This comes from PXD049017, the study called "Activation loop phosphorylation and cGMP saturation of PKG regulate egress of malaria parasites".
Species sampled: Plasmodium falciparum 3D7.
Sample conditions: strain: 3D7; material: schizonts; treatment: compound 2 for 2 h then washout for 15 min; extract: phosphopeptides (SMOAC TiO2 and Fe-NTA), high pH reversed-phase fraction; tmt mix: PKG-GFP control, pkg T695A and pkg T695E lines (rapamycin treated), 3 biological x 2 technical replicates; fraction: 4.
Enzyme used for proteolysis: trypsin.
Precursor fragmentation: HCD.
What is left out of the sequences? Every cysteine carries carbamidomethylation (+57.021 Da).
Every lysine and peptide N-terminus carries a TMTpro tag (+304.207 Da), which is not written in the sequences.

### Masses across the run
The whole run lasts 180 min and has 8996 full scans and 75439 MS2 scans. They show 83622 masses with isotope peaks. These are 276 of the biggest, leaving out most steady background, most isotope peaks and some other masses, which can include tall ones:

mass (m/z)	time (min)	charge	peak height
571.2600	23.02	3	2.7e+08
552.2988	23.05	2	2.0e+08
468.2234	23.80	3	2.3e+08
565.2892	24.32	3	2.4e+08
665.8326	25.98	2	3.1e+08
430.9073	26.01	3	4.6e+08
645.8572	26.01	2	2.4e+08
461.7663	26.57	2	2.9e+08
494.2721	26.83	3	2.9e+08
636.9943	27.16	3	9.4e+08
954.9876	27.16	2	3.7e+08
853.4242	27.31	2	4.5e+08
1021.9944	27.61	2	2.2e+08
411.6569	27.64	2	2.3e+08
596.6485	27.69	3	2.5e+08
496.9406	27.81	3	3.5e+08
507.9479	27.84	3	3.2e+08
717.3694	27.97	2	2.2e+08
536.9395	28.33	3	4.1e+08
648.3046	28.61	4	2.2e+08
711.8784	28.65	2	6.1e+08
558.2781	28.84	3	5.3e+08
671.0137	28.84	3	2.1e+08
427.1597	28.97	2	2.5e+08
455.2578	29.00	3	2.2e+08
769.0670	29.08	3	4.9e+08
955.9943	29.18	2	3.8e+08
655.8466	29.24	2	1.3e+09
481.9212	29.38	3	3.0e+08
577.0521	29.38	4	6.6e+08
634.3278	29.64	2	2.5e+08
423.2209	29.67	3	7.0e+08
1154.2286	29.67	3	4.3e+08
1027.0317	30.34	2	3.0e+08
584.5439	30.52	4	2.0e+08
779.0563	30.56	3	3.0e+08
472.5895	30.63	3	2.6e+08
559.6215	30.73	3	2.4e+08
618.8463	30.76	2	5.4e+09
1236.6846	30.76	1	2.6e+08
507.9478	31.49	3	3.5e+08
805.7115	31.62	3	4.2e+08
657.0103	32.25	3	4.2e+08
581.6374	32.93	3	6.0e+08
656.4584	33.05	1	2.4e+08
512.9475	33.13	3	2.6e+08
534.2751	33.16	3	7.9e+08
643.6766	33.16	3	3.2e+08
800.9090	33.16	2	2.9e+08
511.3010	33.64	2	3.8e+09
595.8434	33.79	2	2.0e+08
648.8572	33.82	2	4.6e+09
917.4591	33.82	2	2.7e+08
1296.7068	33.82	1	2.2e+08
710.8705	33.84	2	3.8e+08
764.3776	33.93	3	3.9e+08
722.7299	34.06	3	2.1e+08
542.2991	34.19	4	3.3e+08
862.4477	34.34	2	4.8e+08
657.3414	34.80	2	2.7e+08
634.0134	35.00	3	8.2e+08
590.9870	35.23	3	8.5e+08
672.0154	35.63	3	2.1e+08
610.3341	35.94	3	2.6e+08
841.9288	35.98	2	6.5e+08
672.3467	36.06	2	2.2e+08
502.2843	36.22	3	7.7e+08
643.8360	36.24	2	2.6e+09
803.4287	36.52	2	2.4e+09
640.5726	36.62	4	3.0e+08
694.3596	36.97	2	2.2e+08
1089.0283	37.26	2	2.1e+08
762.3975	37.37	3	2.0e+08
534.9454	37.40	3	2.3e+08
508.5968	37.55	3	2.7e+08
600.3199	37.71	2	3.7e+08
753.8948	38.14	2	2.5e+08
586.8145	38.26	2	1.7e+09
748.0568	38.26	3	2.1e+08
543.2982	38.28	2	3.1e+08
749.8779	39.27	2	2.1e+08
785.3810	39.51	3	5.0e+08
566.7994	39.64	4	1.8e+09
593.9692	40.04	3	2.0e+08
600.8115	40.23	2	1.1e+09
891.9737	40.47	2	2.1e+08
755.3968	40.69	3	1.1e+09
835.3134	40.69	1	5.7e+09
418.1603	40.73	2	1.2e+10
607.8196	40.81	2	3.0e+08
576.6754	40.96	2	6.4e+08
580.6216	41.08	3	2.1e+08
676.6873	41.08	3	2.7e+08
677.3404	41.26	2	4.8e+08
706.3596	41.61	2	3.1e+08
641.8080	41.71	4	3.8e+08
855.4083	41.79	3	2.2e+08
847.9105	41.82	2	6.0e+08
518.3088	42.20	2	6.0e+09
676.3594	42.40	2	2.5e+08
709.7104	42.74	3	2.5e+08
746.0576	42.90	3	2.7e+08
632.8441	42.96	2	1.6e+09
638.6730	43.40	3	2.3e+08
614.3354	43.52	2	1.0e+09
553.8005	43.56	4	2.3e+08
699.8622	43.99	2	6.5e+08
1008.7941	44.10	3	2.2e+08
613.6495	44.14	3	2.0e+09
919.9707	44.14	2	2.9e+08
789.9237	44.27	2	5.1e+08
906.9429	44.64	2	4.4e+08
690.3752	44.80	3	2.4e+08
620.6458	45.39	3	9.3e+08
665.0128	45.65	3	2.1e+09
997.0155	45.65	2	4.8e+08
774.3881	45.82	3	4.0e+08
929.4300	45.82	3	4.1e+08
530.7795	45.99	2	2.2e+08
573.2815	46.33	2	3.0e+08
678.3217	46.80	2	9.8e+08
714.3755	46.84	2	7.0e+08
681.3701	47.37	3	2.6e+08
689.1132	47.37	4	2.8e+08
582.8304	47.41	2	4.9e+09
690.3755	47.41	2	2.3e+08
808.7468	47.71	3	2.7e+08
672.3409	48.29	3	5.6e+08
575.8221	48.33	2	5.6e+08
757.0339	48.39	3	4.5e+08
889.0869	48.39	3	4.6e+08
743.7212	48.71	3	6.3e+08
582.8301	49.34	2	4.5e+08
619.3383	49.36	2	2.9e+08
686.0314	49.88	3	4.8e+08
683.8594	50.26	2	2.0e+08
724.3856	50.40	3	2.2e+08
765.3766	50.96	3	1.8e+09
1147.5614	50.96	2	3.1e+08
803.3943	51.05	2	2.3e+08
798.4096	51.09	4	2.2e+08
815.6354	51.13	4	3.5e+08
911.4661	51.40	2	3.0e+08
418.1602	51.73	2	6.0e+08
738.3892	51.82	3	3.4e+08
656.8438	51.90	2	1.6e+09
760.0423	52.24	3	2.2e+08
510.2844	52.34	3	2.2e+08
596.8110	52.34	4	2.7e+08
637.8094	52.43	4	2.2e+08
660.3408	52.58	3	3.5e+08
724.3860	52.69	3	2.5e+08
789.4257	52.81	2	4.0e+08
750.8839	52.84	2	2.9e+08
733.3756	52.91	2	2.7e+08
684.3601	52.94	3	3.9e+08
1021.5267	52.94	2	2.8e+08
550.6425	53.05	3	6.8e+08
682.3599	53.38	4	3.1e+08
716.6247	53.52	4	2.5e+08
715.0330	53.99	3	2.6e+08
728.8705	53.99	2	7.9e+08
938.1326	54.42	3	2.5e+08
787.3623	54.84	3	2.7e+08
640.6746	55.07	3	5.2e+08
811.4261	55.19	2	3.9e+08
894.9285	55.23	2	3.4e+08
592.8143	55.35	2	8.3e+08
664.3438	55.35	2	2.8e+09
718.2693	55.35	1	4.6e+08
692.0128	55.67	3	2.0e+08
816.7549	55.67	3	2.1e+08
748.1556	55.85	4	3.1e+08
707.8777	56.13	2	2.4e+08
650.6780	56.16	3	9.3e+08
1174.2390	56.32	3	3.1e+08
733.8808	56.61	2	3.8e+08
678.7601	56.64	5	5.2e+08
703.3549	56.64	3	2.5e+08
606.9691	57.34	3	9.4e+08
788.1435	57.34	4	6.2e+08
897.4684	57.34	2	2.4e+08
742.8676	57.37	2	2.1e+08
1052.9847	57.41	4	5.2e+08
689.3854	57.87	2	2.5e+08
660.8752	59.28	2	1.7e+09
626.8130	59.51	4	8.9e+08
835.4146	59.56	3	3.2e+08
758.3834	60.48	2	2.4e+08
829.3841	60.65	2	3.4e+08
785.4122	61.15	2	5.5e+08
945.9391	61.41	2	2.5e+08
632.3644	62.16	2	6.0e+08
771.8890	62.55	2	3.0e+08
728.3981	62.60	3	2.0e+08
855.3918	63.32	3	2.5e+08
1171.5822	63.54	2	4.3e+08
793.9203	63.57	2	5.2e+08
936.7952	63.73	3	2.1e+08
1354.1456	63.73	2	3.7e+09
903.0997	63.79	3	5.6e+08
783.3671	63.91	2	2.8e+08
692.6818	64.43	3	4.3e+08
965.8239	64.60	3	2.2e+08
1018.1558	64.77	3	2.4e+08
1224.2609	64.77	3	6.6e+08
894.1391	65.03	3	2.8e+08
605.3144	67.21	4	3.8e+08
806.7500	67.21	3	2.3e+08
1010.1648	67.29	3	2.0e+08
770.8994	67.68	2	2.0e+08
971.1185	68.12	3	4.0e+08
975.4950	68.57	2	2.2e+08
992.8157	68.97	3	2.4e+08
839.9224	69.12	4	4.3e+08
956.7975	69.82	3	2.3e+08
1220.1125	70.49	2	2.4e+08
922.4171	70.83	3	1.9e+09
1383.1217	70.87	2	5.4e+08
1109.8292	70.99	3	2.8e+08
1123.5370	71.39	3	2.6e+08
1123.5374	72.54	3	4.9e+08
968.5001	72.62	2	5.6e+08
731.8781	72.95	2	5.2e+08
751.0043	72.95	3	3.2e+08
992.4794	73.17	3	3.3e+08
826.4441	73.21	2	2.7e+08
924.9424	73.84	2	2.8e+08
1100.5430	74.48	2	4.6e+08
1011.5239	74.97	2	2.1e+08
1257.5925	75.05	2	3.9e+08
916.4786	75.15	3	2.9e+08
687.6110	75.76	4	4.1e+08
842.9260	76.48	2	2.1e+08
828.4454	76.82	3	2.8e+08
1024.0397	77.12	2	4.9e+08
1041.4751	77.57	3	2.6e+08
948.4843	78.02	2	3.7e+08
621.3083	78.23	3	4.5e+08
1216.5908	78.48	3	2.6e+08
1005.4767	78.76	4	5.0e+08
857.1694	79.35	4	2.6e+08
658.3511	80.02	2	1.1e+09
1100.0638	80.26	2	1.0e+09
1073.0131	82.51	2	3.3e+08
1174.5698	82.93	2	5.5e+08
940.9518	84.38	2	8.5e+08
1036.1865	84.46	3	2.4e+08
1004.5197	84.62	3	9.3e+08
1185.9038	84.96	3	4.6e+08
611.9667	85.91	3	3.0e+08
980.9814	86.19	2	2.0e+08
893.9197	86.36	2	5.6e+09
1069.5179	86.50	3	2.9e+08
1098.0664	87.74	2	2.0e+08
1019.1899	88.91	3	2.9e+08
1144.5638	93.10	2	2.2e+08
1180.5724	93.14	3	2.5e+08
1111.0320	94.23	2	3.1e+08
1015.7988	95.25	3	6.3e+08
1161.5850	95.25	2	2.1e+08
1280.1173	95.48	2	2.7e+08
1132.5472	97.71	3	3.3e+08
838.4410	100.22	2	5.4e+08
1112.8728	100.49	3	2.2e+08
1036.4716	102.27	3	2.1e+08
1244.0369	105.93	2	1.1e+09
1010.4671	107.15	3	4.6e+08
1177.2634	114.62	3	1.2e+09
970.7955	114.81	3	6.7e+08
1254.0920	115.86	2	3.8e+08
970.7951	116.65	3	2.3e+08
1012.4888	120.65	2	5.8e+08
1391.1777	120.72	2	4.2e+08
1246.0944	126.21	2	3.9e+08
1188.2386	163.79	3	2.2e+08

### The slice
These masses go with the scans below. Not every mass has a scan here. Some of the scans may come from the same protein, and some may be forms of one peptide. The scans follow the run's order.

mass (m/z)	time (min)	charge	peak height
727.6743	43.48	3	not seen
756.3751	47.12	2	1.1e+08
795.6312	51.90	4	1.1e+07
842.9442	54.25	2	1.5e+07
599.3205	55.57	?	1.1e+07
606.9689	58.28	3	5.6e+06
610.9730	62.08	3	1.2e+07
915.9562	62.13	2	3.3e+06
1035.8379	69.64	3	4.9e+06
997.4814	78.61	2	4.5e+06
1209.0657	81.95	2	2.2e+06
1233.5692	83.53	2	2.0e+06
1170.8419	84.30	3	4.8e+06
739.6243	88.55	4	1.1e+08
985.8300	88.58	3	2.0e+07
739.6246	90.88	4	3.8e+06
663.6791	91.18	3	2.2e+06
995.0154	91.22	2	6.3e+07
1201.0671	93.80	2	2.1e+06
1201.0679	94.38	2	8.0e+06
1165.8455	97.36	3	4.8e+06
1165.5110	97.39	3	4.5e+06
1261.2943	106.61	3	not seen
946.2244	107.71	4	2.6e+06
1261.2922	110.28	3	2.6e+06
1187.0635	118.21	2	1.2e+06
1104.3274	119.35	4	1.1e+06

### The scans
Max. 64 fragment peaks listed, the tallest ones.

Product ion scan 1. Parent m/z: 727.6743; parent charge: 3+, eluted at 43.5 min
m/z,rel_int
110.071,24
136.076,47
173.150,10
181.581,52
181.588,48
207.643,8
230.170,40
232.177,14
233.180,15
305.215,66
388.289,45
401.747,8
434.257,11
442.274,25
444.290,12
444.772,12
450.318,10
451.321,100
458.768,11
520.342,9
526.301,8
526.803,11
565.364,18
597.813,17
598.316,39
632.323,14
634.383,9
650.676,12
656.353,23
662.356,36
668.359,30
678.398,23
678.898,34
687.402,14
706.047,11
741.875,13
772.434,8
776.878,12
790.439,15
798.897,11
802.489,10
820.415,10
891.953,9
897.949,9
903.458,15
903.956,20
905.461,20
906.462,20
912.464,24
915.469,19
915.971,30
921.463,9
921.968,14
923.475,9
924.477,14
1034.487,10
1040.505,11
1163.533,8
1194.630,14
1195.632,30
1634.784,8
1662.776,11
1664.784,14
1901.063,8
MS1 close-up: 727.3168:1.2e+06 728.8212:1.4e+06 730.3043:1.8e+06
Explained peaks:
  451.32 y(1) +K
  565.36 y(2) +N
  802.49 b(4)
  401.75 b(4)(2+)
  458.77 b(5)(2+) +N
  1194.63 b(7) +YD
  597.81 b(7)(2+)
  634.38 y(3)-H3PO4
  632.32 b(8)-H3PO4(2+)
  136.08 imm Y
  305.22 whole tag
  598.32 b(7)(2+)+i
  1195.63 b(7)+i
Suggested sequence: RINNNYDS[Phospho]SS[Phospho]NK as its M+1 isotope
ID confidence: 0.55
Alternatives: RINNNYDS[Phospho]S[Phospho]SNK as its M+1 isotope (confidence 0.20); RINNNYDSS[Phospho]S[Phospho]NK as its M+1 isotope (confidence 0.05)

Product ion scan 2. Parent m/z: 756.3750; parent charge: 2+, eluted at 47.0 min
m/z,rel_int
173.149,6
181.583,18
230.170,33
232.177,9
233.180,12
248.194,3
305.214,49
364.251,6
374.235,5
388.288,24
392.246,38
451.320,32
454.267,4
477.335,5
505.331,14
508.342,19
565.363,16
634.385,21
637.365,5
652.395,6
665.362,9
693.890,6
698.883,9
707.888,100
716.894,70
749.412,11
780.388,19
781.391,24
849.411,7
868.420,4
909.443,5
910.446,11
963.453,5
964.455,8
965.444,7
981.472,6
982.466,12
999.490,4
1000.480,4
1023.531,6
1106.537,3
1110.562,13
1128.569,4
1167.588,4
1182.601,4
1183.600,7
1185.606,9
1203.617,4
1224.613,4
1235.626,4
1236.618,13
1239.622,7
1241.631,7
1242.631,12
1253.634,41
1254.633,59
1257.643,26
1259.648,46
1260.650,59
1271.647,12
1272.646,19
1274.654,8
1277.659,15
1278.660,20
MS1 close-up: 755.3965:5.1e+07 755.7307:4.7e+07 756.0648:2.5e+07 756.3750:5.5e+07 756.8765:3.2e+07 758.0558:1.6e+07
Explained peaks:
  451.32 y(1) +K
  565.36 y(2) +N
  392.25 b(1) +S
  505.33 b(2) +L
  665.36 b(3) +C
  780.39 b(4) +D
  634.39 y(3)-H3PO4
  749.41 y(4)-H3PO4
  909.44 y(5)-H3PO4
  849.41 b(5)-H3PO4
  963.45 b(6)-H3PO4
  364.25 a(1)
  477.34 a(2)
  637.37 a(3)
  305.21 whole tag
Suggested sequence: SLCDS[Phospho]NK
ID confidence: 0.99

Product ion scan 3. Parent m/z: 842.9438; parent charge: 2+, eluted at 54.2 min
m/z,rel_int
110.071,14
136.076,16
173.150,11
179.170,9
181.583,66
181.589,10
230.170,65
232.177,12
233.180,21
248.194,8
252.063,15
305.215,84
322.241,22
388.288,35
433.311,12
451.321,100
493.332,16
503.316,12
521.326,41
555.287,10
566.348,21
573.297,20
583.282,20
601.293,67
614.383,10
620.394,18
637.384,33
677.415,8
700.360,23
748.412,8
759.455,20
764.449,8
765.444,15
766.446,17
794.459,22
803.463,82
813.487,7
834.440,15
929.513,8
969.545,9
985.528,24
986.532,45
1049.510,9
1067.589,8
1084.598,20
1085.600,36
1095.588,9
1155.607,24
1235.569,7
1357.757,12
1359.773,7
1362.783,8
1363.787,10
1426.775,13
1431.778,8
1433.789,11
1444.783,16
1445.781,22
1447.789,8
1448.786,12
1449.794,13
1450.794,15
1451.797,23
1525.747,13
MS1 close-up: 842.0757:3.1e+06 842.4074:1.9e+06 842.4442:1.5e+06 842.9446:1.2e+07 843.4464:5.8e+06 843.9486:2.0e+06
Explained peaks: none made
Suggested sequence: none found

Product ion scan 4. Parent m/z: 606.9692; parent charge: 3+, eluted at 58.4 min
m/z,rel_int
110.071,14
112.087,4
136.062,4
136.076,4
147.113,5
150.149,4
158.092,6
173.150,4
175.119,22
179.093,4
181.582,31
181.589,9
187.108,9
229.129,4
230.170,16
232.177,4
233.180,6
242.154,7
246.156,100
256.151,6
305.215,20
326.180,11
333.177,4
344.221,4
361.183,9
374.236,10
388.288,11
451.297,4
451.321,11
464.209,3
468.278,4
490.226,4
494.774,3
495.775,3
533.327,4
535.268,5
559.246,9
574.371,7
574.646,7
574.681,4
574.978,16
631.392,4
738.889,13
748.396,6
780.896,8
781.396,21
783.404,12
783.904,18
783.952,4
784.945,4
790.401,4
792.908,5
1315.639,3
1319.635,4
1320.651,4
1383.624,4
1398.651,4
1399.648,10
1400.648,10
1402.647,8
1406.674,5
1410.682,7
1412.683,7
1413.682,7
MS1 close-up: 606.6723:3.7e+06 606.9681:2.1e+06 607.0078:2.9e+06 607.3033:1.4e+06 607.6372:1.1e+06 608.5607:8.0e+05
Explained peaks:
  175.12 y(1) +R
  246.16 y(2) +A
  361.18 y(3) +D
  490.23 y(4) +E
  468.28 b(1) +Y
  158.09 y(1)-NH3
  229.13 y(2)-NH3
  559.25 y(5)-H3PO4
  112.09 imm R-NH3
  136.08 imm Y
  305.22 whole tag
Suggested sequence: YKFDS[Phospho]EDAR
ID confidence: 0.98

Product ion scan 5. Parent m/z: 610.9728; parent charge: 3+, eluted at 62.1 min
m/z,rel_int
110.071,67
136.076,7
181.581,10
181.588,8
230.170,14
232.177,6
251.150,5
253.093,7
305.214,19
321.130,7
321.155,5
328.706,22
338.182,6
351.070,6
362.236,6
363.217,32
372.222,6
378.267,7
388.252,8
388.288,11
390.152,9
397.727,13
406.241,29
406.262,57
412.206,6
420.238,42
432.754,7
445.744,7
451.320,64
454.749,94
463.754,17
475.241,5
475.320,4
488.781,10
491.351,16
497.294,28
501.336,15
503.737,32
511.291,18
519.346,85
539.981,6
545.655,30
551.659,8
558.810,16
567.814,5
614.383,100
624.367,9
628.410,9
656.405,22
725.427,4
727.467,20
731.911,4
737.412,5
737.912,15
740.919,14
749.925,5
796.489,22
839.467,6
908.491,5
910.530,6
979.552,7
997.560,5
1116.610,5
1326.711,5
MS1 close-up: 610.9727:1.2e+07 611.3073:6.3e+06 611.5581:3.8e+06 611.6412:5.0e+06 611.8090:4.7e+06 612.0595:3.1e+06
Explained peaks:
  451.32 y(1) +K
  614.38 y(2) +Y
  727.47 y(3) +I
  406.26 b(1) +T
  519.35 b(2) +I
  656.41 b(3) +H
  328.71 b(3)(2+)
  412.21 b(4)(2+) +S[Phospho]
  796.49 y(4)-H3PO4
  910.53 y(5)-H3PO4
  501.34 b(2)-H2O
  725.43 b(4)-H3PO4
  363.22 b(4)-H3PO4(2+)
  839.47 b(5)-H3PO4
  420.24 b(5)-H3PO4(2+)
  503.74 b(6)-H3PO4(2+)
  378.27 a(1)
  491.35 a(2)
  628.41 a(3)
  251.15 int IH
  110.07 imm H
  136.08 imm Y
  305.21 whole tag
Suggested sequence: TIHS[Phospho]NS[Phospho]IYK
ID confidence: 0.99

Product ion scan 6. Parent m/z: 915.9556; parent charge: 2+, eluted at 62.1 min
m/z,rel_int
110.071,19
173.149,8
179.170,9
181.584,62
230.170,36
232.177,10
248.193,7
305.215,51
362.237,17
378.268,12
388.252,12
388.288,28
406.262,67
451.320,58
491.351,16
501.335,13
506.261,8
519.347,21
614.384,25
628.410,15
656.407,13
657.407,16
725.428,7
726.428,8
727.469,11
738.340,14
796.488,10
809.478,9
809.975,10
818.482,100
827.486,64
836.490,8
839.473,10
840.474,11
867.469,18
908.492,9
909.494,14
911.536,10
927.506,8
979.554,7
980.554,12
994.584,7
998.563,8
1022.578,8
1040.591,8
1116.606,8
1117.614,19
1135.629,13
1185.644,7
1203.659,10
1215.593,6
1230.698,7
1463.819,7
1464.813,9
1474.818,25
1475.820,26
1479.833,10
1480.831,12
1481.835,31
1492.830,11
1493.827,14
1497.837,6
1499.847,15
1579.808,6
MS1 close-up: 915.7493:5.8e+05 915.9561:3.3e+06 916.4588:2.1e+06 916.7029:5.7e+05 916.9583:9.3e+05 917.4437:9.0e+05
The same neutral mass as scan 5, in a different charge state and at about the same time. Recurring here: scan 5's b(1), b(2), b(3), y(1), y(2) and y(3).
Explained peaks:
  451.32 y(1) +K
  614.38 y(2) +Y
  727.47 y(3) +I
  406.26 b(1) +T
  519.35 b(2) +I
  656.41 b(3) +H
  796.49 y(4)-H3PO4
  501.34 b(2)-H2O
  725.43 b(4)-H3PO4
  839.47 b(5)-H3PO4
  378.27 a(1)
  491.35 a(2)
  628.41 a(3)
  110.07 imm H
  305.22 whole tag
Suggested sequence: TIHS[Phospho]NS[Phospho]IYK
ID confidence: 0.99

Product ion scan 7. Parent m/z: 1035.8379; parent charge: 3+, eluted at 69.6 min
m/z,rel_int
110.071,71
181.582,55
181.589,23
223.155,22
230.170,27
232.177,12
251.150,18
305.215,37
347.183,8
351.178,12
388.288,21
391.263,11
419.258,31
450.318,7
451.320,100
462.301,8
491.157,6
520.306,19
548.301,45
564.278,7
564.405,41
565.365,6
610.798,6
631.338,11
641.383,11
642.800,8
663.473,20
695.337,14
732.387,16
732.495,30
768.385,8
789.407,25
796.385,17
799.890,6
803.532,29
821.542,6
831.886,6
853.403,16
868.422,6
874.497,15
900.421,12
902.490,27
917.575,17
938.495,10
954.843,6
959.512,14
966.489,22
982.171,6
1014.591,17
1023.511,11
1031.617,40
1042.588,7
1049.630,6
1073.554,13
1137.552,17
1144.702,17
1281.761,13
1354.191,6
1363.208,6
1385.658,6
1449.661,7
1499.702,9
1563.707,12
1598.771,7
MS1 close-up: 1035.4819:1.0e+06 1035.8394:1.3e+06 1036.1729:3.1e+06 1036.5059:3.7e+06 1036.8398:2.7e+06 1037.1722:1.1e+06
Explained peaks:
  451.32 y(1) +K
  564.41 y(2) +I
  663.47 y(3) +V
  419.26 b(1) +N
  548.30 b(2) +E
  695.34 b(3) +M[Oxidation]
  796.39 b(4) +T
  853.40 b(5) +G
  966.49 b(6) +L
  1023.51 b(7) +G
  1137.55 b(8) +N
  732.50 y(4)-H3PO4
  803.53 y(5)-H3PO4
  917.58 y(6)-H3PO4
  1031.62 y(7)-H3PO4
  1144.70 y(8)-H3PO4
  1281.76 y(9)-H3PO4
  641.38 y(9)-H3PO4(2+)
  631.34 b(3)-CH4SO
  732.39 b(4)-CH4SO
  789.41 b(5)-CH4SO
  902.49 b(6)-CH4SO
  959.51 b(7)-CH4SO
  1073.55 b(8)-CH4SO
  1449.66 b(11)-CH4SO
  1563.71 b(12)-CH4SO
  391.26 a(1)
  520.31 a(2)
  768.39 a(4)
  938.50 a(6)
  223.16 int HI-CO
  251.15 int HI
  351.18 int NVH
  491.16 int NM[Oxidation]ND
  110.07 imm H
  305.22 whole tag
Suggested sequence: NEM[Oxidation]TGLGNM[Oxidation]NDNVHINNAS[Phospho]VIK
ID confidence: 0.99

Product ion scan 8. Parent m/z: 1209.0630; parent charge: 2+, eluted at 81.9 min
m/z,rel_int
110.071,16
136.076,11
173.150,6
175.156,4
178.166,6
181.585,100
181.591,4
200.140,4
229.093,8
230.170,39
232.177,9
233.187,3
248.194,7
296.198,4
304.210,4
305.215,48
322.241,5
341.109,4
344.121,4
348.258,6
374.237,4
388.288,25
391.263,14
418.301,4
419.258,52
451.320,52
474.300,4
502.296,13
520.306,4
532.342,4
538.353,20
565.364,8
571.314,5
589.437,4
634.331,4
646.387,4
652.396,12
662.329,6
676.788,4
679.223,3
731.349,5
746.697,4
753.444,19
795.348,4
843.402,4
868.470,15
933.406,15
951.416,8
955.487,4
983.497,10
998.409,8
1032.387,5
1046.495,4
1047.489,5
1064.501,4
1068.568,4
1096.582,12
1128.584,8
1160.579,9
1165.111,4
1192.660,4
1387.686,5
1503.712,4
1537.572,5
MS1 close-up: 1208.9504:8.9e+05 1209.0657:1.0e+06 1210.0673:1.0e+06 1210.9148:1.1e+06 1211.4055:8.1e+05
Explained peaks:
  451.32 y(1) +K
  538.35 y(2) +S
  652.40 y(3) +N
  753.44 y(4) +T
  868.47 y(5) +D
  983.50 y(6) +D
  1096.58 y(7) +L
  419.26 b(1) +N
  502.30 b(2)-CH4SO
  662.33 b(3)-CH4SO
  795.35 b(4)-H2O
  391.26 a(1)
  305.22 whole tag
Suggested sequence: NM[Oxidation]CSS[Phospho]DIILDDTNSK
ID confidence: 0.60
Alternatives: NM[Oxidation]CS[Phospho]SDIILDDTNSK (confidence 0.35)

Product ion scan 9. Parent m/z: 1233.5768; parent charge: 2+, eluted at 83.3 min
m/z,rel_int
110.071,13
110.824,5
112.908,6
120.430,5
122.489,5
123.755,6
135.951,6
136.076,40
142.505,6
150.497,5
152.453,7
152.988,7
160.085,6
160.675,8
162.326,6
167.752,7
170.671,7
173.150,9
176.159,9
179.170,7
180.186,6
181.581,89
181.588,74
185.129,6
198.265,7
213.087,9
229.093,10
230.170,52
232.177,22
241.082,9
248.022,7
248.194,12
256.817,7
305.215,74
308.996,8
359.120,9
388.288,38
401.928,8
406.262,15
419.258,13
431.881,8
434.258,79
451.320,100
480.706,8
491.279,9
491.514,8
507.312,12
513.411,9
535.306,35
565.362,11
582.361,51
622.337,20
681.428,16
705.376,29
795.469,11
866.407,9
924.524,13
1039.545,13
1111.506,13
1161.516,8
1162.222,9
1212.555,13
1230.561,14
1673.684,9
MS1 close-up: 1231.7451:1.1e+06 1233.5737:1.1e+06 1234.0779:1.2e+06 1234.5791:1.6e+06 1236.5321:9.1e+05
Explained peaks:
  451.32 y(1) +K
  582.36 y(2) +M
  681.43 y(3) +V
  795.47 y(4) +N
  924.52 y(5) +E
  1039.55 y(6) +D
  434.26 b(1) +E
  535.31 b(2) +T
  622.34 b(3) +S
  705.38 b(4)-H3PO4
  1230.56 b(8)-H3PO4
  406.26 a(1)
  507.31 a(2)
  359.12 int DEN
  136.08 imm Y
  305.22 whole tag
Suggested sequence: ETST[Phospho]CTYTVDENVMK
ID confidence: 0.65
Alternatives: ETSTCT[Phospho]YTVDENVMK (confidence 0.20); ETSTCTYT[Phospho]VDENVMK (confidence 0.10)

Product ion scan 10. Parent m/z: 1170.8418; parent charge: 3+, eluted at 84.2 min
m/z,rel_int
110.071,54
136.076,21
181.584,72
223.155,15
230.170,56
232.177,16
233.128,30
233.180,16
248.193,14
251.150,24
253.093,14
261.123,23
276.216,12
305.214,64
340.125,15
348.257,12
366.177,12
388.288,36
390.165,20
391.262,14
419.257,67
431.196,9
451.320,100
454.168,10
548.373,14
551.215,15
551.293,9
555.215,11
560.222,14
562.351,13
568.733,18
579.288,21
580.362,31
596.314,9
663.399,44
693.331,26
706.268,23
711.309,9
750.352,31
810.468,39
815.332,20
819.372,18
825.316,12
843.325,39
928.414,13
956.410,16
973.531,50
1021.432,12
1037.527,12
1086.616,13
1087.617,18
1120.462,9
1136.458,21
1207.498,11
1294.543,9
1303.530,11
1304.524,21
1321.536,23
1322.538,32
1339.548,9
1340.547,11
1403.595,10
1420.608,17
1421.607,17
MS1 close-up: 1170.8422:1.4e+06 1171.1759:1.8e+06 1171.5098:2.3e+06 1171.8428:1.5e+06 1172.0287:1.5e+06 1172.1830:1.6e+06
Explained peaks:
  451.32 y(1) +K
  580.36 y(2) +E
  1037.53 y(5) +YFM[Oxidation]
  419.26 b(1) +N
  579.29 b(2) +C
  693.33 b(3) +N
  750.35 b(4) +G
  562.35 y(2)-H2O
  663.40 y(3)-CH4SO
  810.47 y(4)-CH4SO
  973.53 y(5)-CH4SO
  1086.62 y(6)-CH4SO
  819.37 b(5)-H3PO4
  1021.43 b(7)-H3PO4
  1136.46 b(8)-H3PO4
  1207.50 b(9)-H3PO4
  1321.54 b(10)-H3PO4
  1420.61 b(11)-H3PO4
  391.26 a(1)
  551.29 a(2)
  340.13 int SDH
  366.18 int DHL
  390.17 int PYE
  454.17 int NSDH
  706.27 int PYENSD
  110.07 imm H
  136.08 imm Y
  305.21 whole tag
  1322.54 b(10)-H3PO4+i
  1421.61 b(11)-H3PO4+i
Suggested sequence: NCNGS[Phospho]SDDANVPYENSDHLYFM[Oxidation]EK
ID confidence: 0.75
Alternatives: NCNGSS[Phospho]DDANVPYENSDHLYFM[Oxidation]EK (confidence 0.25)

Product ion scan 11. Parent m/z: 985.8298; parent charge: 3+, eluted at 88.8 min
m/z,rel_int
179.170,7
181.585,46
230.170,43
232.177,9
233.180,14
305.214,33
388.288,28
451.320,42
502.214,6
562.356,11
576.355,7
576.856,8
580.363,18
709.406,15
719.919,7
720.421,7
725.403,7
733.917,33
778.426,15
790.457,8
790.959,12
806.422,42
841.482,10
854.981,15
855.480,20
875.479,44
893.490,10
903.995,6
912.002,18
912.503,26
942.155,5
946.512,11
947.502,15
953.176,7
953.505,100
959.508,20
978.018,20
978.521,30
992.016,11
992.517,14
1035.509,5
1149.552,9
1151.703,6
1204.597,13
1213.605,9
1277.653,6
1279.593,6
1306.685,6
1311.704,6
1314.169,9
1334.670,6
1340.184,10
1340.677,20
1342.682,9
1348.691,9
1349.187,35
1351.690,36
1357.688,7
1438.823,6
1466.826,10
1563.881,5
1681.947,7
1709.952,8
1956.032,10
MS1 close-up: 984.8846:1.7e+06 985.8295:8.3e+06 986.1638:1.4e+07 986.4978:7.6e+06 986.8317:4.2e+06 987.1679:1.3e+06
Explained peaks:
  451.32 y(1) +K
  580.36 y(2) +E
  709.41 y(3) +E
  1151.70 b(4)
  576.36 b(4)(2+)
  1466.83 b(6) +WE
  733.92 b(6)(2+)
  790.46 b(7)(2+) +I
  854.98 b(8)(2+) +E
  912.00 b(9)(2+) +N
  992.02 b(10)(2+) +C
  562.36 y(2)-H2O
  778.43 y(4)-H3PO4
  875.48 y(5)-H3PO4
  1035.51 y(6)-H3PO4
  1149.55 y(7)-H3PO4
  725.40 b(6)-NH3(2+)
  1438.82 a(6)
  953.18 p-H3PO4(3+)
  305.21 whole tag
  576.86 b(4)(2+)+i
  790.96 b(7)(2+)+i
  855.48 b(8)(2+)+i
  912.50 b(9)(2+)+i
  992.52 b(10)(2+)+i
Suggested sequence: KREEWEIENCPS[Phospho]EEK
ID confidence: 0.99

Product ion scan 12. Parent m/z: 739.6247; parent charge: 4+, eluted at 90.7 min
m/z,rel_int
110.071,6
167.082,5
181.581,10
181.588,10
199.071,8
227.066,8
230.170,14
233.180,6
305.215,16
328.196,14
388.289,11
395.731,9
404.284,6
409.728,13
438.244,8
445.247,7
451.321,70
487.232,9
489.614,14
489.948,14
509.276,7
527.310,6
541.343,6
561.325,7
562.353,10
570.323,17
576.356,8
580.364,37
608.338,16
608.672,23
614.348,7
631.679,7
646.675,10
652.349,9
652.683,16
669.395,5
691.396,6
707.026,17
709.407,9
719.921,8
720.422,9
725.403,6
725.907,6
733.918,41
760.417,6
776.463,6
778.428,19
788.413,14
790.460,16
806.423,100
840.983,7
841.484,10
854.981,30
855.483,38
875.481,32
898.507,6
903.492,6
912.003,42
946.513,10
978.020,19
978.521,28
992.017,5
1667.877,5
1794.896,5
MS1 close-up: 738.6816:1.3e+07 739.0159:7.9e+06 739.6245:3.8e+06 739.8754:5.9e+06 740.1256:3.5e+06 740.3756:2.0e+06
Same neutral mass as scan 11, in a different charge state, but 2 min later. Recurring here: scan 11's b(6)(2+), b(7)(2+), b(8)(2+), b(9)(2+), b(10)(2+), y(1), y(2) and y(3).
Explained peaks:
  451.32 y(1) +K
  580.36 y(2) +E
  709.41 y(3) +E
  487.23 y(5)(2+) +PS[Phospho]
  576.36 b(4)(2+)
  669.40 b(5)(2+) +W
  733.92 b(6)(2+) +E
  489.61 b(6)(3+)
  790.46 b(7)(2+) +I
  527.31 b(7)(3+)
  854.98 b(8)(2+) +E
  570.32 b(8)(3+)
  912.00 b(9)(2+) +N
  608.34 b(9)(3+)
  992.02 b(10)(2+) +C
  562.35 y(2)-H2O
  691.40 y(3)-H2O
  778.43 y(4)-H3PO4
  875.48 y(5)-H3PO4
  438.24 y(5)-H3PO4(2+)
  725.40 b(6)-NH3(2+)
  903.49 b(9)-NH3(2+)
  305.22 whole tag
  489.95 b(6)(3+)+i
  608.67 b(9)(3+)+i
  725.91 b(6)-NH3(2+)+i
  855.48 b(8)(2+)+i
Suggested sequence: KREEWEIENCPS[Phospho]EEK
ID confidence: 0.99

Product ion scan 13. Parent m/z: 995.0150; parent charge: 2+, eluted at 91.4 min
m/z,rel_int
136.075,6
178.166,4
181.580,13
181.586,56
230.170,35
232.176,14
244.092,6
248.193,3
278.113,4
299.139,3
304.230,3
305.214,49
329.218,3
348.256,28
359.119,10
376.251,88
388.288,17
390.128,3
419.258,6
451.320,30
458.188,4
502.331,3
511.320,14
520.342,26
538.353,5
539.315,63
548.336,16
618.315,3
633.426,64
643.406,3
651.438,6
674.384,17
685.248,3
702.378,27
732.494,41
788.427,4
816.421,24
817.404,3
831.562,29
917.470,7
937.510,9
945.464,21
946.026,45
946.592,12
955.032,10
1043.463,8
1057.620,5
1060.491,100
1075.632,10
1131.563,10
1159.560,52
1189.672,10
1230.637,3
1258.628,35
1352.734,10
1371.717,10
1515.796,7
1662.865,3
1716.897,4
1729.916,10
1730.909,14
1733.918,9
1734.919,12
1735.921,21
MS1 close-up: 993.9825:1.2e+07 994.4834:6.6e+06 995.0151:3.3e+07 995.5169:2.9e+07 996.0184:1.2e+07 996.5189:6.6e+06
Explained peaks:
  451.32 y(1) +K
  618.32 y(2) +S[Phospho]
  376.25 b(1) +A
  539.32 b(2) +Y
  702.38 b(3) +Y
  816.42 b(4) +N
  945.46 b(5) +E
  1060.49 b(6) +D
  1159.56 b(7) +V
  1258.63 b(8) +V
  1371.72 b(9) +L
  520.34 y(2)-H3PO4
  633.43 y(3)-H3PO4
  732.49 y(4)-H3PO4
  831.56 y(5)-H3PO4
  946.59 y(6)-H3PO4
  1075.63 y(7)-H3PO4
  1189.67 y(8)-H3PO4
  1352.73 y(9)-H3PO4
  1515.80 y(10)-H3PO4
  1043.46 b(6)-NH3
  348.26 a(1)
  511.32 a(2)
  674.38 a(3)
  788.43 a(4)
  917.47 a(5)
  1131.56 a(7)
  1230.64 a(8)
  946.03 p-H3PO4(2+)
  244.09 int NE
  278.11 int YN
  359.12 int NED
  458.19 int NEDV
  136.08 imm Y
  305.21 whole tag
Suggested sequence: AYYNEDVVLS[Phospho]K
ID confidence: 0.99

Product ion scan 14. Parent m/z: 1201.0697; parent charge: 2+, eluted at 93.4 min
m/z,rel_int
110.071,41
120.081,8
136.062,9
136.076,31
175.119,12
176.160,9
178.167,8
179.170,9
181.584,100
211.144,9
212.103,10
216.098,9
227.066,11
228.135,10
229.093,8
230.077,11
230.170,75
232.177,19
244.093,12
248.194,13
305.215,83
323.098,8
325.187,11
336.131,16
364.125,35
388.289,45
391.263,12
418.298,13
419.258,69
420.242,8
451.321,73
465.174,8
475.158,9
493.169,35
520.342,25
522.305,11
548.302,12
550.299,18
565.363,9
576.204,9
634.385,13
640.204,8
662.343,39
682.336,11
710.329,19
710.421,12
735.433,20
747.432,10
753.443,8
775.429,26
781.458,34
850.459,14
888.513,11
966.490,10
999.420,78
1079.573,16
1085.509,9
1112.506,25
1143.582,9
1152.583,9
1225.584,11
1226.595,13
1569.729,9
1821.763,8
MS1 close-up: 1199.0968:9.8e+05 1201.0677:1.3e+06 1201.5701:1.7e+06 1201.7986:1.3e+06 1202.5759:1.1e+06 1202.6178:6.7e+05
Explained peaks:
  451.32 y(1) +K
  419.26 b(1) +N
  550.30 b(2) +M
  710.33 b(3) +C
  999.42 b(6) +SSD
  1112.51 b(7) +I
  1225.58 b(8) +I
  520.34 y(2)-H3PO4
  634.39 y(3)-H3PO4
  735.43 y(4)-H3PO4
  850.46 y(5)-H3PO4
  391.26 a(1)
  522.31 a(2)
  682.34 a(3)
  305.22 whole tag
  1226.60 b(8)+i
Suggested sequence: NMCSSDIILDDTNS[Phospho]K
ID confidence: 0.99

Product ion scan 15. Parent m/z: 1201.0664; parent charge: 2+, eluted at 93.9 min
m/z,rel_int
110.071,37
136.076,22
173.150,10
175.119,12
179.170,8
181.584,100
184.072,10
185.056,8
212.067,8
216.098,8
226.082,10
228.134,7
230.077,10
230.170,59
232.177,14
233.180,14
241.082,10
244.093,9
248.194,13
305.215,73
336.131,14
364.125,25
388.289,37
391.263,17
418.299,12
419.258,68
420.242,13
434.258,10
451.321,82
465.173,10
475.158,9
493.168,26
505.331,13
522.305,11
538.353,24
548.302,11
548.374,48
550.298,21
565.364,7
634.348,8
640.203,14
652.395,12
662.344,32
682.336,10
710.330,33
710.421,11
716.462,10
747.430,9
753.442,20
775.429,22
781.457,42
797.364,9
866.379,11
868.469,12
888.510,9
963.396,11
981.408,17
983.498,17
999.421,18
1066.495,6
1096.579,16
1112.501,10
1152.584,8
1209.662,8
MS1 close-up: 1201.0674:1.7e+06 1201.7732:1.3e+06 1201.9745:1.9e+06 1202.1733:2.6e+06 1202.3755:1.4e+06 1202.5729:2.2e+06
The same precursor as scan 14 and at about the same time. A modification may sit on another residue here, which would move the fragments between the two sites. Recurring here: that scan's b(1), b(2), b(3) and y(1).
Explained peaks:
  451.32 y(1) +K
  538.35 y(2) +S
  652.40 y(3) +N
  753.44 y(4) +T
  868.47 y(5) +D
  983.50 y(6) +D
  1096.58 y(7) +L
  1209.66 y(8) +I
  419.26 b(1) +N
  550.30 b(2) +M
  710.33 b(3) +C
  797.36 b(4) +S
  866.38 b(5)-H3PO4
  981.41 b(6)-H3PO4
  391.26 a(1)
  522.31 a(2)
  682.34 a(3)
  305.22 whole tag
Suggested sequence: NMCSS[Phospho]DIILDDTNSK
ID confidence: 0.95

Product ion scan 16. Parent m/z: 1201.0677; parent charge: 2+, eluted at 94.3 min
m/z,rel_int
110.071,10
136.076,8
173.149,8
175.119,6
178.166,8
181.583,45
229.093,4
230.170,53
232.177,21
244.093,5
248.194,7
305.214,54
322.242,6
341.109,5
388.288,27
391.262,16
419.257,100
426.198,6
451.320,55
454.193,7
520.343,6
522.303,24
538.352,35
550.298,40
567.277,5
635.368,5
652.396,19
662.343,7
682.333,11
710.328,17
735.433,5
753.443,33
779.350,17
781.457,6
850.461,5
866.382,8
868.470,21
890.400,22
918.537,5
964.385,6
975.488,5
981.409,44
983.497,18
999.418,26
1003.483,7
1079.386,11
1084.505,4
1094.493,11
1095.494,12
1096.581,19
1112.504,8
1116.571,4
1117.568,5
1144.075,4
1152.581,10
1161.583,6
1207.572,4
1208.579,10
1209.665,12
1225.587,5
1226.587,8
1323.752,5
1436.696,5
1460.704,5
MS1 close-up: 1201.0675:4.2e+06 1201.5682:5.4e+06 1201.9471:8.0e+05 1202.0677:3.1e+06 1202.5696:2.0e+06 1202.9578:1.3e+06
The same precursor as scan 15 and at about the same time. A modification may sit on another residue here, which would move the fragments between the two sites. Recurring here: scan 15's y(1), y(2), y(3), y(4), y(5), y(6), y(7) and y(8).
Explained peaks:
  451.32 y(1) +K
  538.35 y(2) +S
  652.40 y(3) +N
  753.44 y(4) +T
  868.47 y(5) +D
  983.50 y(6) +D
  1096.58 y(7) +L
  1209.67 y(8) +I
  419.26 b(1) +N
  550.30 b(2) +M
  710.33 b(3) +C
  1079.39 b(6) +S[Phospho]SD
  520.34 y(2)-H2O
  635.37 y(3)-NH3
  735.43 y(4)-H2O
  850.46 y(5)-H2O
  779.35 b(4)-H3PO4
  866.38 b(5)-H3PO4
  981.41 b(6)-H3PO4
  1094.49 b(7)-H3PO4
  1207.57 b(8)-H3PO4
  391.26 a(1)
  522.30 a(2)
  682.33 a(3)
  305.21 whole tag
  1095.49 b(7)-H3PO4+i
Suggested sequence: NMCS[Phospho]SDIILDDTNSK
ID confidence: 0.70
Alternatives: NMCSS[Phospho]DIILDDTNSK (confidence 0.30)

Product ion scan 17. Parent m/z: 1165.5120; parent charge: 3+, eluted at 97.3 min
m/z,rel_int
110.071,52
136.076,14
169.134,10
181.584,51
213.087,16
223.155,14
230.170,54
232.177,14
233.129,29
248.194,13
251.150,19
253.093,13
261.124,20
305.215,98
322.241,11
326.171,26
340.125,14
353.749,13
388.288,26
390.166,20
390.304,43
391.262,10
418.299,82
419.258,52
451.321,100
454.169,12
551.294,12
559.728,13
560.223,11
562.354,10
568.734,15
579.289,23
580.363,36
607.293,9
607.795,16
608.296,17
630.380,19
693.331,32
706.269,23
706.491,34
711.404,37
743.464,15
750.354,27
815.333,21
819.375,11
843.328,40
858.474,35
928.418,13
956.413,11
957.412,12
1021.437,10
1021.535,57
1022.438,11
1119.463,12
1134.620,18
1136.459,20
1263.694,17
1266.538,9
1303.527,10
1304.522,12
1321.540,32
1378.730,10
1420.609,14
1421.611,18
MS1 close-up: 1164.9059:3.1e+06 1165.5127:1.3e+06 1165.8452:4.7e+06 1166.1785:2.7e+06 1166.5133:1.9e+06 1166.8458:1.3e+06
Explained peaks:
  451.32 y(1) +K
  580.36 y(2) +E
  711.40 y(3) +M
  858.47 y(4) +F
  1021.54 y(5) +Y
  1134.62 y(6) +L
  419.26 b(1) +N
  579.29 b(2) +C
  693.33 b(3) +N
  750.35 b(4) +G
  562.35 y(2)-H2O
  819.38 b(5)-H3PO4
  1021.44 b(7)-H3PO4
  1136.46 b(8)-H3PO4
  1321.54 b(10)-H3PO4
  1420.61 b(11)-H3PO4
  391.26 a(1)
  551.29 a(2)
  340.13 int SDH
  390.17 int PYE
  454.17 int NSDH
  706.27 int PYENSD
  110.07 imm H
  136.08 imm Y
  305.22 whole tag
  1022.44 b(7)-H3PO4+i
  1421.61 b(11)-H3PO4+i
Suggested sequence: NCNGS[Phospho]SDDANVPYENSDHLYFMEK
ID confidence: 0.65
Alternatives: NCNGSS[Phospho]DDANVPYENSDHLYFMEK (confidence 0.30)

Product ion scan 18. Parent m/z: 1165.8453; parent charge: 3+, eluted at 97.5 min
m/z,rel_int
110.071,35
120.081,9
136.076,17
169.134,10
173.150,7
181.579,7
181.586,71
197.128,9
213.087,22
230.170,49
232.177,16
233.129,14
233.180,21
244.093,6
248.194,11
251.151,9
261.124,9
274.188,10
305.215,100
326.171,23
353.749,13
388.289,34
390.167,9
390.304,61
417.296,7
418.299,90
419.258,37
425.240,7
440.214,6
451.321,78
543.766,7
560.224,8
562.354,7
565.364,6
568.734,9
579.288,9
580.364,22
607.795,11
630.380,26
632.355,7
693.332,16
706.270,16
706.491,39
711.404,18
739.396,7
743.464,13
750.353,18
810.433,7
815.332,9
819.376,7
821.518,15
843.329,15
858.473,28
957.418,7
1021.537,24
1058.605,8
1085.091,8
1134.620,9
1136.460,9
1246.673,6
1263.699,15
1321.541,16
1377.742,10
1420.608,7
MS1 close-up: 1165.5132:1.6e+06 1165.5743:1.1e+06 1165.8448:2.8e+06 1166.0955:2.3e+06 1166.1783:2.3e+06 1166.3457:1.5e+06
Explained peaks:
  451.32 y(1) +K
  580.36 y(2) +E
  711.40 y(3) +M
  858.47 y(4) +F
  1021.54 y(5) +Y
  1134.62 y(6) +L
  419.26 b(1) +N
  579.29 b(2) +C
  693.33 b(3) +N
  750.35 b(4) +G
  562.35 y(2)-H2O
  819.38 b(5)-H3PO4
  1136.46 b(8)-H3PO4
  1321.54 b(10)-H3PO4
  1420.61 b(11)-H3PO4
  390.17 int PYE
  706.27 int PYENSD
  110.07 imm H
  120.08 imm F
  136.08 imm Y
  305.22 whole tag
Suggested sequence: NCNGS[Phospho]SDDANVPYENSDHLYFMEK as its M+1 isotope
ID confidence: 0.65
Alternatives: NCNGSS[Phospho]DDANVPYENSDHLYFMEK as its M+1 isotope (confidence 0.30)

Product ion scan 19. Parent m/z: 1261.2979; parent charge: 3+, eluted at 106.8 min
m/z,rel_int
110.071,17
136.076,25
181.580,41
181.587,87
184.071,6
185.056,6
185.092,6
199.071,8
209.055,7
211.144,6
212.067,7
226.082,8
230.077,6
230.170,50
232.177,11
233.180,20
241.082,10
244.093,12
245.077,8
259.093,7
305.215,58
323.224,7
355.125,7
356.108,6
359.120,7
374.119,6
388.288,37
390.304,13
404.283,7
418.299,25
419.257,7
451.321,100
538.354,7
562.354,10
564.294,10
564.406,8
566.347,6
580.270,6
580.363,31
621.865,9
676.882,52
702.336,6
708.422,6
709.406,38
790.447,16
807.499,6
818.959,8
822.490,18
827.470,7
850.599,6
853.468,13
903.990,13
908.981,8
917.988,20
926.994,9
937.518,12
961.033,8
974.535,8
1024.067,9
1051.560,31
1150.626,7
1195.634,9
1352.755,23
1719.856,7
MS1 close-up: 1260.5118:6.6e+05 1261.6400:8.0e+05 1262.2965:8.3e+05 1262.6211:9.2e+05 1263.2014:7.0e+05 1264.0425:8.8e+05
Explained peaks:
  451.32 y(1) +K
  580.36 y(2) +E
  709.41 y(3) +E
  822.49 y(4) +I
  937.52 y(5) +D
  1051.56 y(6) +N
  1150.63 y(7) +V
  418.30 b(1) +I
  850.60 b(2) +K
  1352.76 b(6)
  676.88 b(6)(2+)
  790.45 b(8)(2+) +IN
  818.96 b(9)(2+) +G
  562.35 y(2)-H2O
  853.47 b(10)-H3PO4(2+)
  917.99 b(11)-H3PO4(2+)
  974.54 b(12)-H3PO4(2+)
  1024.07 b(13)-H3PO4(2+)
  390.30 a(1)
  226.08 int EN-H2O
  230.08 int ND
  241.08 int EE-H2O
  244.09 int EN
  245.08 int ED
  259.09 int EE
  356.11 int EED-H2O
  359.12 int DEN
  374.12 int EED
  305.22 whole tag
Suggested sequence: IKEEEDINGS[Phospho]EIVEDENVNDIEEK
ID confidence: 0.99

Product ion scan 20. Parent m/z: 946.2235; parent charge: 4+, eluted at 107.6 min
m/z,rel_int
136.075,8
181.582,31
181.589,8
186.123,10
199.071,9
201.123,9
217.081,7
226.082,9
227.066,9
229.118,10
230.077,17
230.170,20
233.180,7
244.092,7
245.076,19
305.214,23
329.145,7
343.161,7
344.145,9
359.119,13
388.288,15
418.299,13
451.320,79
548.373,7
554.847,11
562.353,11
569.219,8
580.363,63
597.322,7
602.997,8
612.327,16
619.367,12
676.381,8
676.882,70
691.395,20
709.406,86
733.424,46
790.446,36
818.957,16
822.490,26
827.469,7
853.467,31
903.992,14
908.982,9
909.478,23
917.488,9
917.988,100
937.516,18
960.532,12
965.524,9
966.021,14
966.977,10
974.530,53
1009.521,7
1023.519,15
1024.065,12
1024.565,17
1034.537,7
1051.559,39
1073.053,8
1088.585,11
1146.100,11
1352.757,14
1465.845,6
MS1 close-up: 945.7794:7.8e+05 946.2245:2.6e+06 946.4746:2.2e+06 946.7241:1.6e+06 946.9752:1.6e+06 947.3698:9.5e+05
The same neutral mass as scan 19, at another charge. Shared peaks include that scan's b(8)(2+), b(9)(2+), y(1), y(2), y(3), y(4), y(5) and y(6).
Explained peaks:
  451.32 y(1) +K
  580.36 y(2) +E
  709.41 y(3) +E
  822.49 y(4) +I
  937.52 y(5) +D
  1051.56 y(6) +N
  418.30 b(1) +I
  554.85 b(4)(2+) +KEE
  619.37 b(5)(2+) +E
  1352.76 b(6) +D
  676.88 b(6)(2+)
  1465.85 b(7) +I
  733.42 b(7)(2+)
  790.45 b(8)(2+) +N
  818.96 b(9)(2+) +G
  966.98 b(11)(2+) +S[Phospho]E
  1023.52 b(12)(2+) +I
  1073.05 b(13)(2+) +V
  562.35 y(2)-H2O
  691.40 y(3)-H2O
  1034.54 y(6)-NH3
  853.47 b(10)-H3PO4(2+)
  917.99 b(11)-H3PO4(2+)
  974.53 b(12)-H3PO4(2+)
  1024.07 b(13)-H3PO4(2+)
  1088.59 b(14)-H3PO4(2+)
  1146.10 b(15)-H3PO4(2+)
  201.12 int DI-CO
  217.08 int ED-CO
  226.08 int EN-H2O
  227.07 int ED-H2O
  229.12 int DI
  230.08 int ND
  244.09 int EN
  245.08 int ED
  329.15 int VND
  343.16 int DIN
  344.15 int VED
  359.12 int DEN
  305.21 whole tag
  1024.57 b(13)-H3PO4(2+)+i
Suggested sequence: IKEEEDINGS[Phospho]EIVEDENVNDIEEK
ID confidence: 0.99

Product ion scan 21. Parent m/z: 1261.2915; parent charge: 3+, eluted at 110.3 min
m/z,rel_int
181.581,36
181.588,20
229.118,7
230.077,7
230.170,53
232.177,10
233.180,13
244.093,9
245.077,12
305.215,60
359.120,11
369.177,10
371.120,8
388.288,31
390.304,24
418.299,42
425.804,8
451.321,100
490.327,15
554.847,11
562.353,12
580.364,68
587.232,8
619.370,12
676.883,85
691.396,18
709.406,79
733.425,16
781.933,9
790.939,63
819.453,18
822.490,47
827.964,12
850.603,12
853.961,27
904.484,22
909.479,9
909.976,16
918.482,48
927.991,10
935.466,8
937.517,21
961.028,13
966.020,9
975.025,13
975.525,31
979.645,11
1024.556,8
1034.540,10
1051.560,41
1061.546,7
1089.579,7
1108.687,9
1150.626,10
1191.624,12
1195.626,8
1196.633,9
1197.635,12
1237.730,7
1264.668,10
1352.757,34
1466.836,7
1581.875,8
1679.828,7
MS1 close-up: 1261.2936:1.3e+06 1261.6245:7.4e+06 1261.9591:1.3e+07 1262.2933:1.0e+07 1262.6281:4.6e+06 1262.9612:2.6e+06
The same neutral mass as scan 20, in a different charge state, but 3 min later. Recurring here: that scan's b(6)(2+), b(7)(2+), y(1), y(2), y(3), y(4), y(5) and y(6).
Explained peaks:
  451.32 y(1) +K
  580.36 y(2) +E
  709.41 y(3) +E
  822.49 y(4) +I
  937.52 y(5) +D
  1051.56 y(6) +N
  1150.63 y(7) +V
  1264.67 y(8) +N
  418.30 b(1) +I
  850.60 b(2) +K
  425.80 b(2)(2+)
  979.65 b(3) +E
  490.33 b(3)(2+)
  1108.69 b(4) +E
  554.85 b(4)(2+)
  1237.73 b(5) +E
  619.37 b(5)(2+)
  1352.76 b(6) +D
  676.88 b(6)(2+)
  733.43 b(7)(2+) +I
  562.35 y(2)-H2O
  691.40 y(3)-H2O
  1034.54 y(6)-NH3
  781.93 b(8)-NH3(2+)
  390.30 a(1)
  229.12 int DI
  230.08 int ND
  244.09 int EN
  245.08 int ED
  359.12 int DEN
  305.22 whole tag
Suggested sequence: IKEEEDINGS[Phospho]EIVEDENVNDIEEK
ID confidence: 0.99

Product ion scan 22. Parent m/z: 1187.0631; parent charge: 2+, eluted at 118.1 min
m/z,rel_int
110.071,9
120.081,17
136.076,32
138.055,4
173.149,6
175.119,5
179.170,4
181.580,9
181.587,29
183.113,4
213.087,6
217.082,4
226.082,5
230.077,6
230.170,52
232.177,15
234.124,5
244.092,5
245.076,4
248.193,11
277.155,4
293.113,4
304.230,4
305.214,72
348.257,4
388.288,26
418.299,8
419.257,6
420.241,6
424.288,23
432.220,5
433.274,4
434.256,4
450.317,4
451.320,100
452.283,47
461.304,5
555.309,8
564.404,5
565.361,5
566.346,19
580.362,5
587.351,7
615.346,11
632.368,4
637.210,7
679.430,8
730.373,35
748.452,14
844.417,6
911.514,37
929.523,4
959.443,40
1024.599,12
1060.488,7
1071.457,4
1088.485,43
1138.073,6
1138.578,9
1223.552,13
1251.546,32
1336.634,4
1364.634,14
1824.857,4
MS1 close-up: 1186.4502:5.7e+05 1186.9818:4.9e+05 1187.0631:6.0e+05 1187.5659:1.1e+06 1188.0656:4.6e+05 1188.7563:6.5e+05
Explained peaks:
  451.32 y(1) +K
  566.35 y(2) +D
  679.43 y(3) +L
  452.28 b(1) +F
  615.35 b(2) +Y
  730.37 b(3) +D
  844.42 b(4) +N
  959.44 b(5) +D
  1088.49 b(6) +E
  1251.55 b(7) +Y
  1364.63 b(8) +I
  748.45 y(4)-H3PO4
  911.51 y(5)-H3PO4
  1024.60 y(6)-H3PO4
  1071.46 b(6)-NH3
  424.29 a(1)
  587.35 a(2)
  1060.49 a(6)
  1223.55 a(7)
  1336.63 a(8)
  1138.07 p-H3PO4(2+)
  217.08 int DE-CO
  230.08 int DN
  245.08 int DE
  277.16 int YI
  293.11 int EY
  120.08 imm F
  136.08 imm Y
  305.21 whole tag
  1138.58 p-H3PO4(2+)+i
Suggested sequence: FYDNDEYIYS[Phospho]LDK
ID confidence: 0.99

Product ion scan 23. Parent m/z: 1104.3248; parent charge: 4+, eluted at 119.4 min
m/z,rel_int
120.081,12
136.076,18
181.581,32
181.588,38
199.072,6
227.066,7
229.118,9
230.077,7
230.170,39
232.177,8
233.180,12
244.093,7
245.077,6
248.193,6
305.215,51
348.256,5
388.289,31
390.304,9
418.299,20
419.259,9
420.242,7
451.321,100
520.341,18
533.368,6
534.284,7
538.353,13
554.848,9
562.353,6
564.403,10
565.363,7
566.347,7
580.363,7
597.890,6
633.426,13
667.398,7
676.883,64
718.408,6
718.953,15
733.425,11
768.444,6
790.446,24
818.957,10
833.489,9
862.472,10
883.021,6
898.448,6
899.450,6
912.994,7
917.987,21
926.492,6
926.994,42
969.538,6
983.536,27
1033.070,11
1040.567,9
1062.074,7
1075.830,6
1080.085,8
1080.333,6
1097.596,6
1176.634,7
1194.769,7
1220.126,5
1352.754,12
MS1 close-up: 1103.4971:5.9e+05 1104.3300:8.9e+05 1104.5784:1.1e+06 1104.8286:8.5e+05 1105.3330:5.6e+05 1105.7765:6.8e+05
Compared with scan 19, the neutral mass is about 632.40 Da heavier. Shared peaks include that scan's b(1), b(6), b(6)(2+), b(8)(2+), b(9)(2+) and y(1).
Explained peaks:
  451.32 y(1) +K
  418.30 b(1) +I
  554.85 b(4)(2+) +KEE
  1352.75 b(6) +ED
  676.88 b(6)(2+)
  733.43 b(7)(2+) +I
  790.45 b(8)(2+) +N
  818.96 b(9)(2+) +G
  862.47 b(10)(2+) +S
  926.99 b(11)(2+) +E
  983.54 b(12)(2+) +I
  1033.07 b(13)(2+) +V
  1097.60 b(14)(2+) +E
  520.34 y(2)-H3PO4
  633.43 y(3)-H3PO4
  533.37 y(4)-H3PO4(2+)
  1194.77 y(5)-H3PO4
  597.89 y(5)-H3PO4(2+)
  718.95 y(7)-H3PO4(2+)
  833.49 y(9)-H3PO4(2+)
  883.02 y(10)-H3PO4(2+)
  1062.07 y(13)-H3PO4(2+)
  917.99 b(11)-H2O(2+)
  390.30 a(1)
  227.07 int ED-H2O
  229.12 int DI
  230.08 int ND
  244.09 int EN
  245.08 int ED
  562.35 int KE
  305.22 whole tag
Suggested sequence: IKEEEDINGSEIVEDENVNDIEEKIS[Phospho]K
ID confidence: 0.99

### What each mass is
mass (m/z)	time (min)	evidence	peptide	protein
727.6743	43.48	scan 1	RINNNYDS[Phospho]SS[Phospho]NK as its M+1 isotope (uncertain)	AP2 domain transcription factor (C6KSN9), if the peptide is right
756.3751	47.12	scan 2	SLCDS[Phospho]NK	AP2 domain transcription factor (C6KSN9)
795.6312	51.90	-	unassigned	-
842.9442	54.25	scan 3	unassigned	-
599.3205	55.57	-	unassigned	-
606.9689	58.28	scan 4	YKFDS[Phospho]EDAR	VIT
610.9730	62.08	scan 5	TIHS[Phospho]NS[Phospho]IYK	AP2 domain transcription factor (C6KSN9)
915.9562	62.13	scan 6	TIHS[Phospho]NS[Phospho]IYK	AP2 domain transcription factor (C6KSN9)
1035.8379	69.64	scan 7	NEM[Oxidation]TGLGNM[Oxidation]NDNVHINNAS[Phospho]VIK	AP2 domain transcription factor (C6KSN9)
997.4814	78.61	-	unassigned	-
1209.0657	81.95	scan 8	NM[Oxidation]CSS[Phospho]DIILDDTNSK (site uncertain)	AP2 domain transcription factor (C6KSN9)
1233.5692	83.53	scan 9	ETST[Phospho]CTYTVDENVMK (site uncertain)	AP2 domain transcription factor (C6KSN9)
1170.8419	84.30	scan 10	NCNGS[Phospho]SDDANVPYENSDHLYFM[Oxidation]EK (site uncertain)	AP2 domain transcription factor (C6KSN9)
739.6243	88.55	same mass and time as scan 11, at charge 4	KREEWEIENCPS[Phospho]EEK	VIT
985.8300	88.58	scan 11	KREEWEIENCPS[Phospho]EEK	VIT
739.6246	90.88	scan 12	KREEWEIENCPS[Phospho]EEK	VIT
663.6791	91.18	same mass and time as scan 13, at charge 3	AYYNEDVVLS[Phospho]K	VIT
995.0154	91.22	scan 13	AYYNEDVVLS[Phospho]K	VIT
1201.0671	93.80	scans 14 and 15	NMCSSDIILDDTNS[Phospho]K	AP2 domain transcription factor (C6KSN9)
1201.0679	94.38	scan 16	NMCS[Phospho]SDIILDDTNSK (site uncertain)	AP2 domain transcription factor (C6KSN9)
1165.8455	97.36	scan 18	NCNGS[Phospho]SDDANVPYENSDHLYFMEK as its M+1 isotope (site uncertain)	AP2 domain transcription factor (C6KSN9)
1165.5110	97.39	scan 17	NCNGS[Phospho]SDDANVPYENSDHLYFMEK (site uncertain)	AP2 domain transcription factor (C6KSN9)
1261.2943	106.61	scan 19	IKEEEDINGS[Phospho]EIVEDENVNDIEEK	Translation elongation factor EF-1, subunit alpha, putative (Q8IIC9)
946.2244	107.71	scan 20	IKEEEDINGS[Phospho]EIVEDENVNDIEEK	Translation elongation factor EF-1, subunit alpha, putative (Q8IIC9)
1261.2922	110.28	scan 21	IKEEEDINGS[Phospho]EIVEDENVNDIEEK	Translation elongation factor EF-1, subunit alpha, putative (Q8IIC9)
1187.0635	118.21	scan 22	FYDNDEYIYS[Phospho]LDK	AP2 domain transcription factor (C6KSN9)
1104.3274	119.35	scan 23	IKEEEDINGSEIVEDENVNDIEEKIS[Phospho]K	Translation elongation factor EF-1, subunit alpha, putative (Q8IIC9)

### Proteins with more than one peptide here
- Scans 2, 5, 6, 7, 8, 9, 10, 14, 15, 16, 17, 18 and 22: 7 peptides of AP2 domain transcription factor (PF3D7_0604100, C6KSN9). These scans cover residues 29-50, 65-79, 934-946, 1446-1467 and 1828-1860 of its 1979 residues. Scan 1 may belong here too.
- Scans 4, 11, 12 and 13: 3 peptides of Vacuolar iron transporter (VIT, Q8I5I0). These scans cover residues 12-22, 111-125 and 136-144 of its 273 residues.
- Scans 19, 20, 21 and 23: 2 peptides of Translation elongation factor EF-1, subunit alpha, putative (PF3D7_1123400, Q8IIC9). These scans cover residues 57-83 of its 555 residues.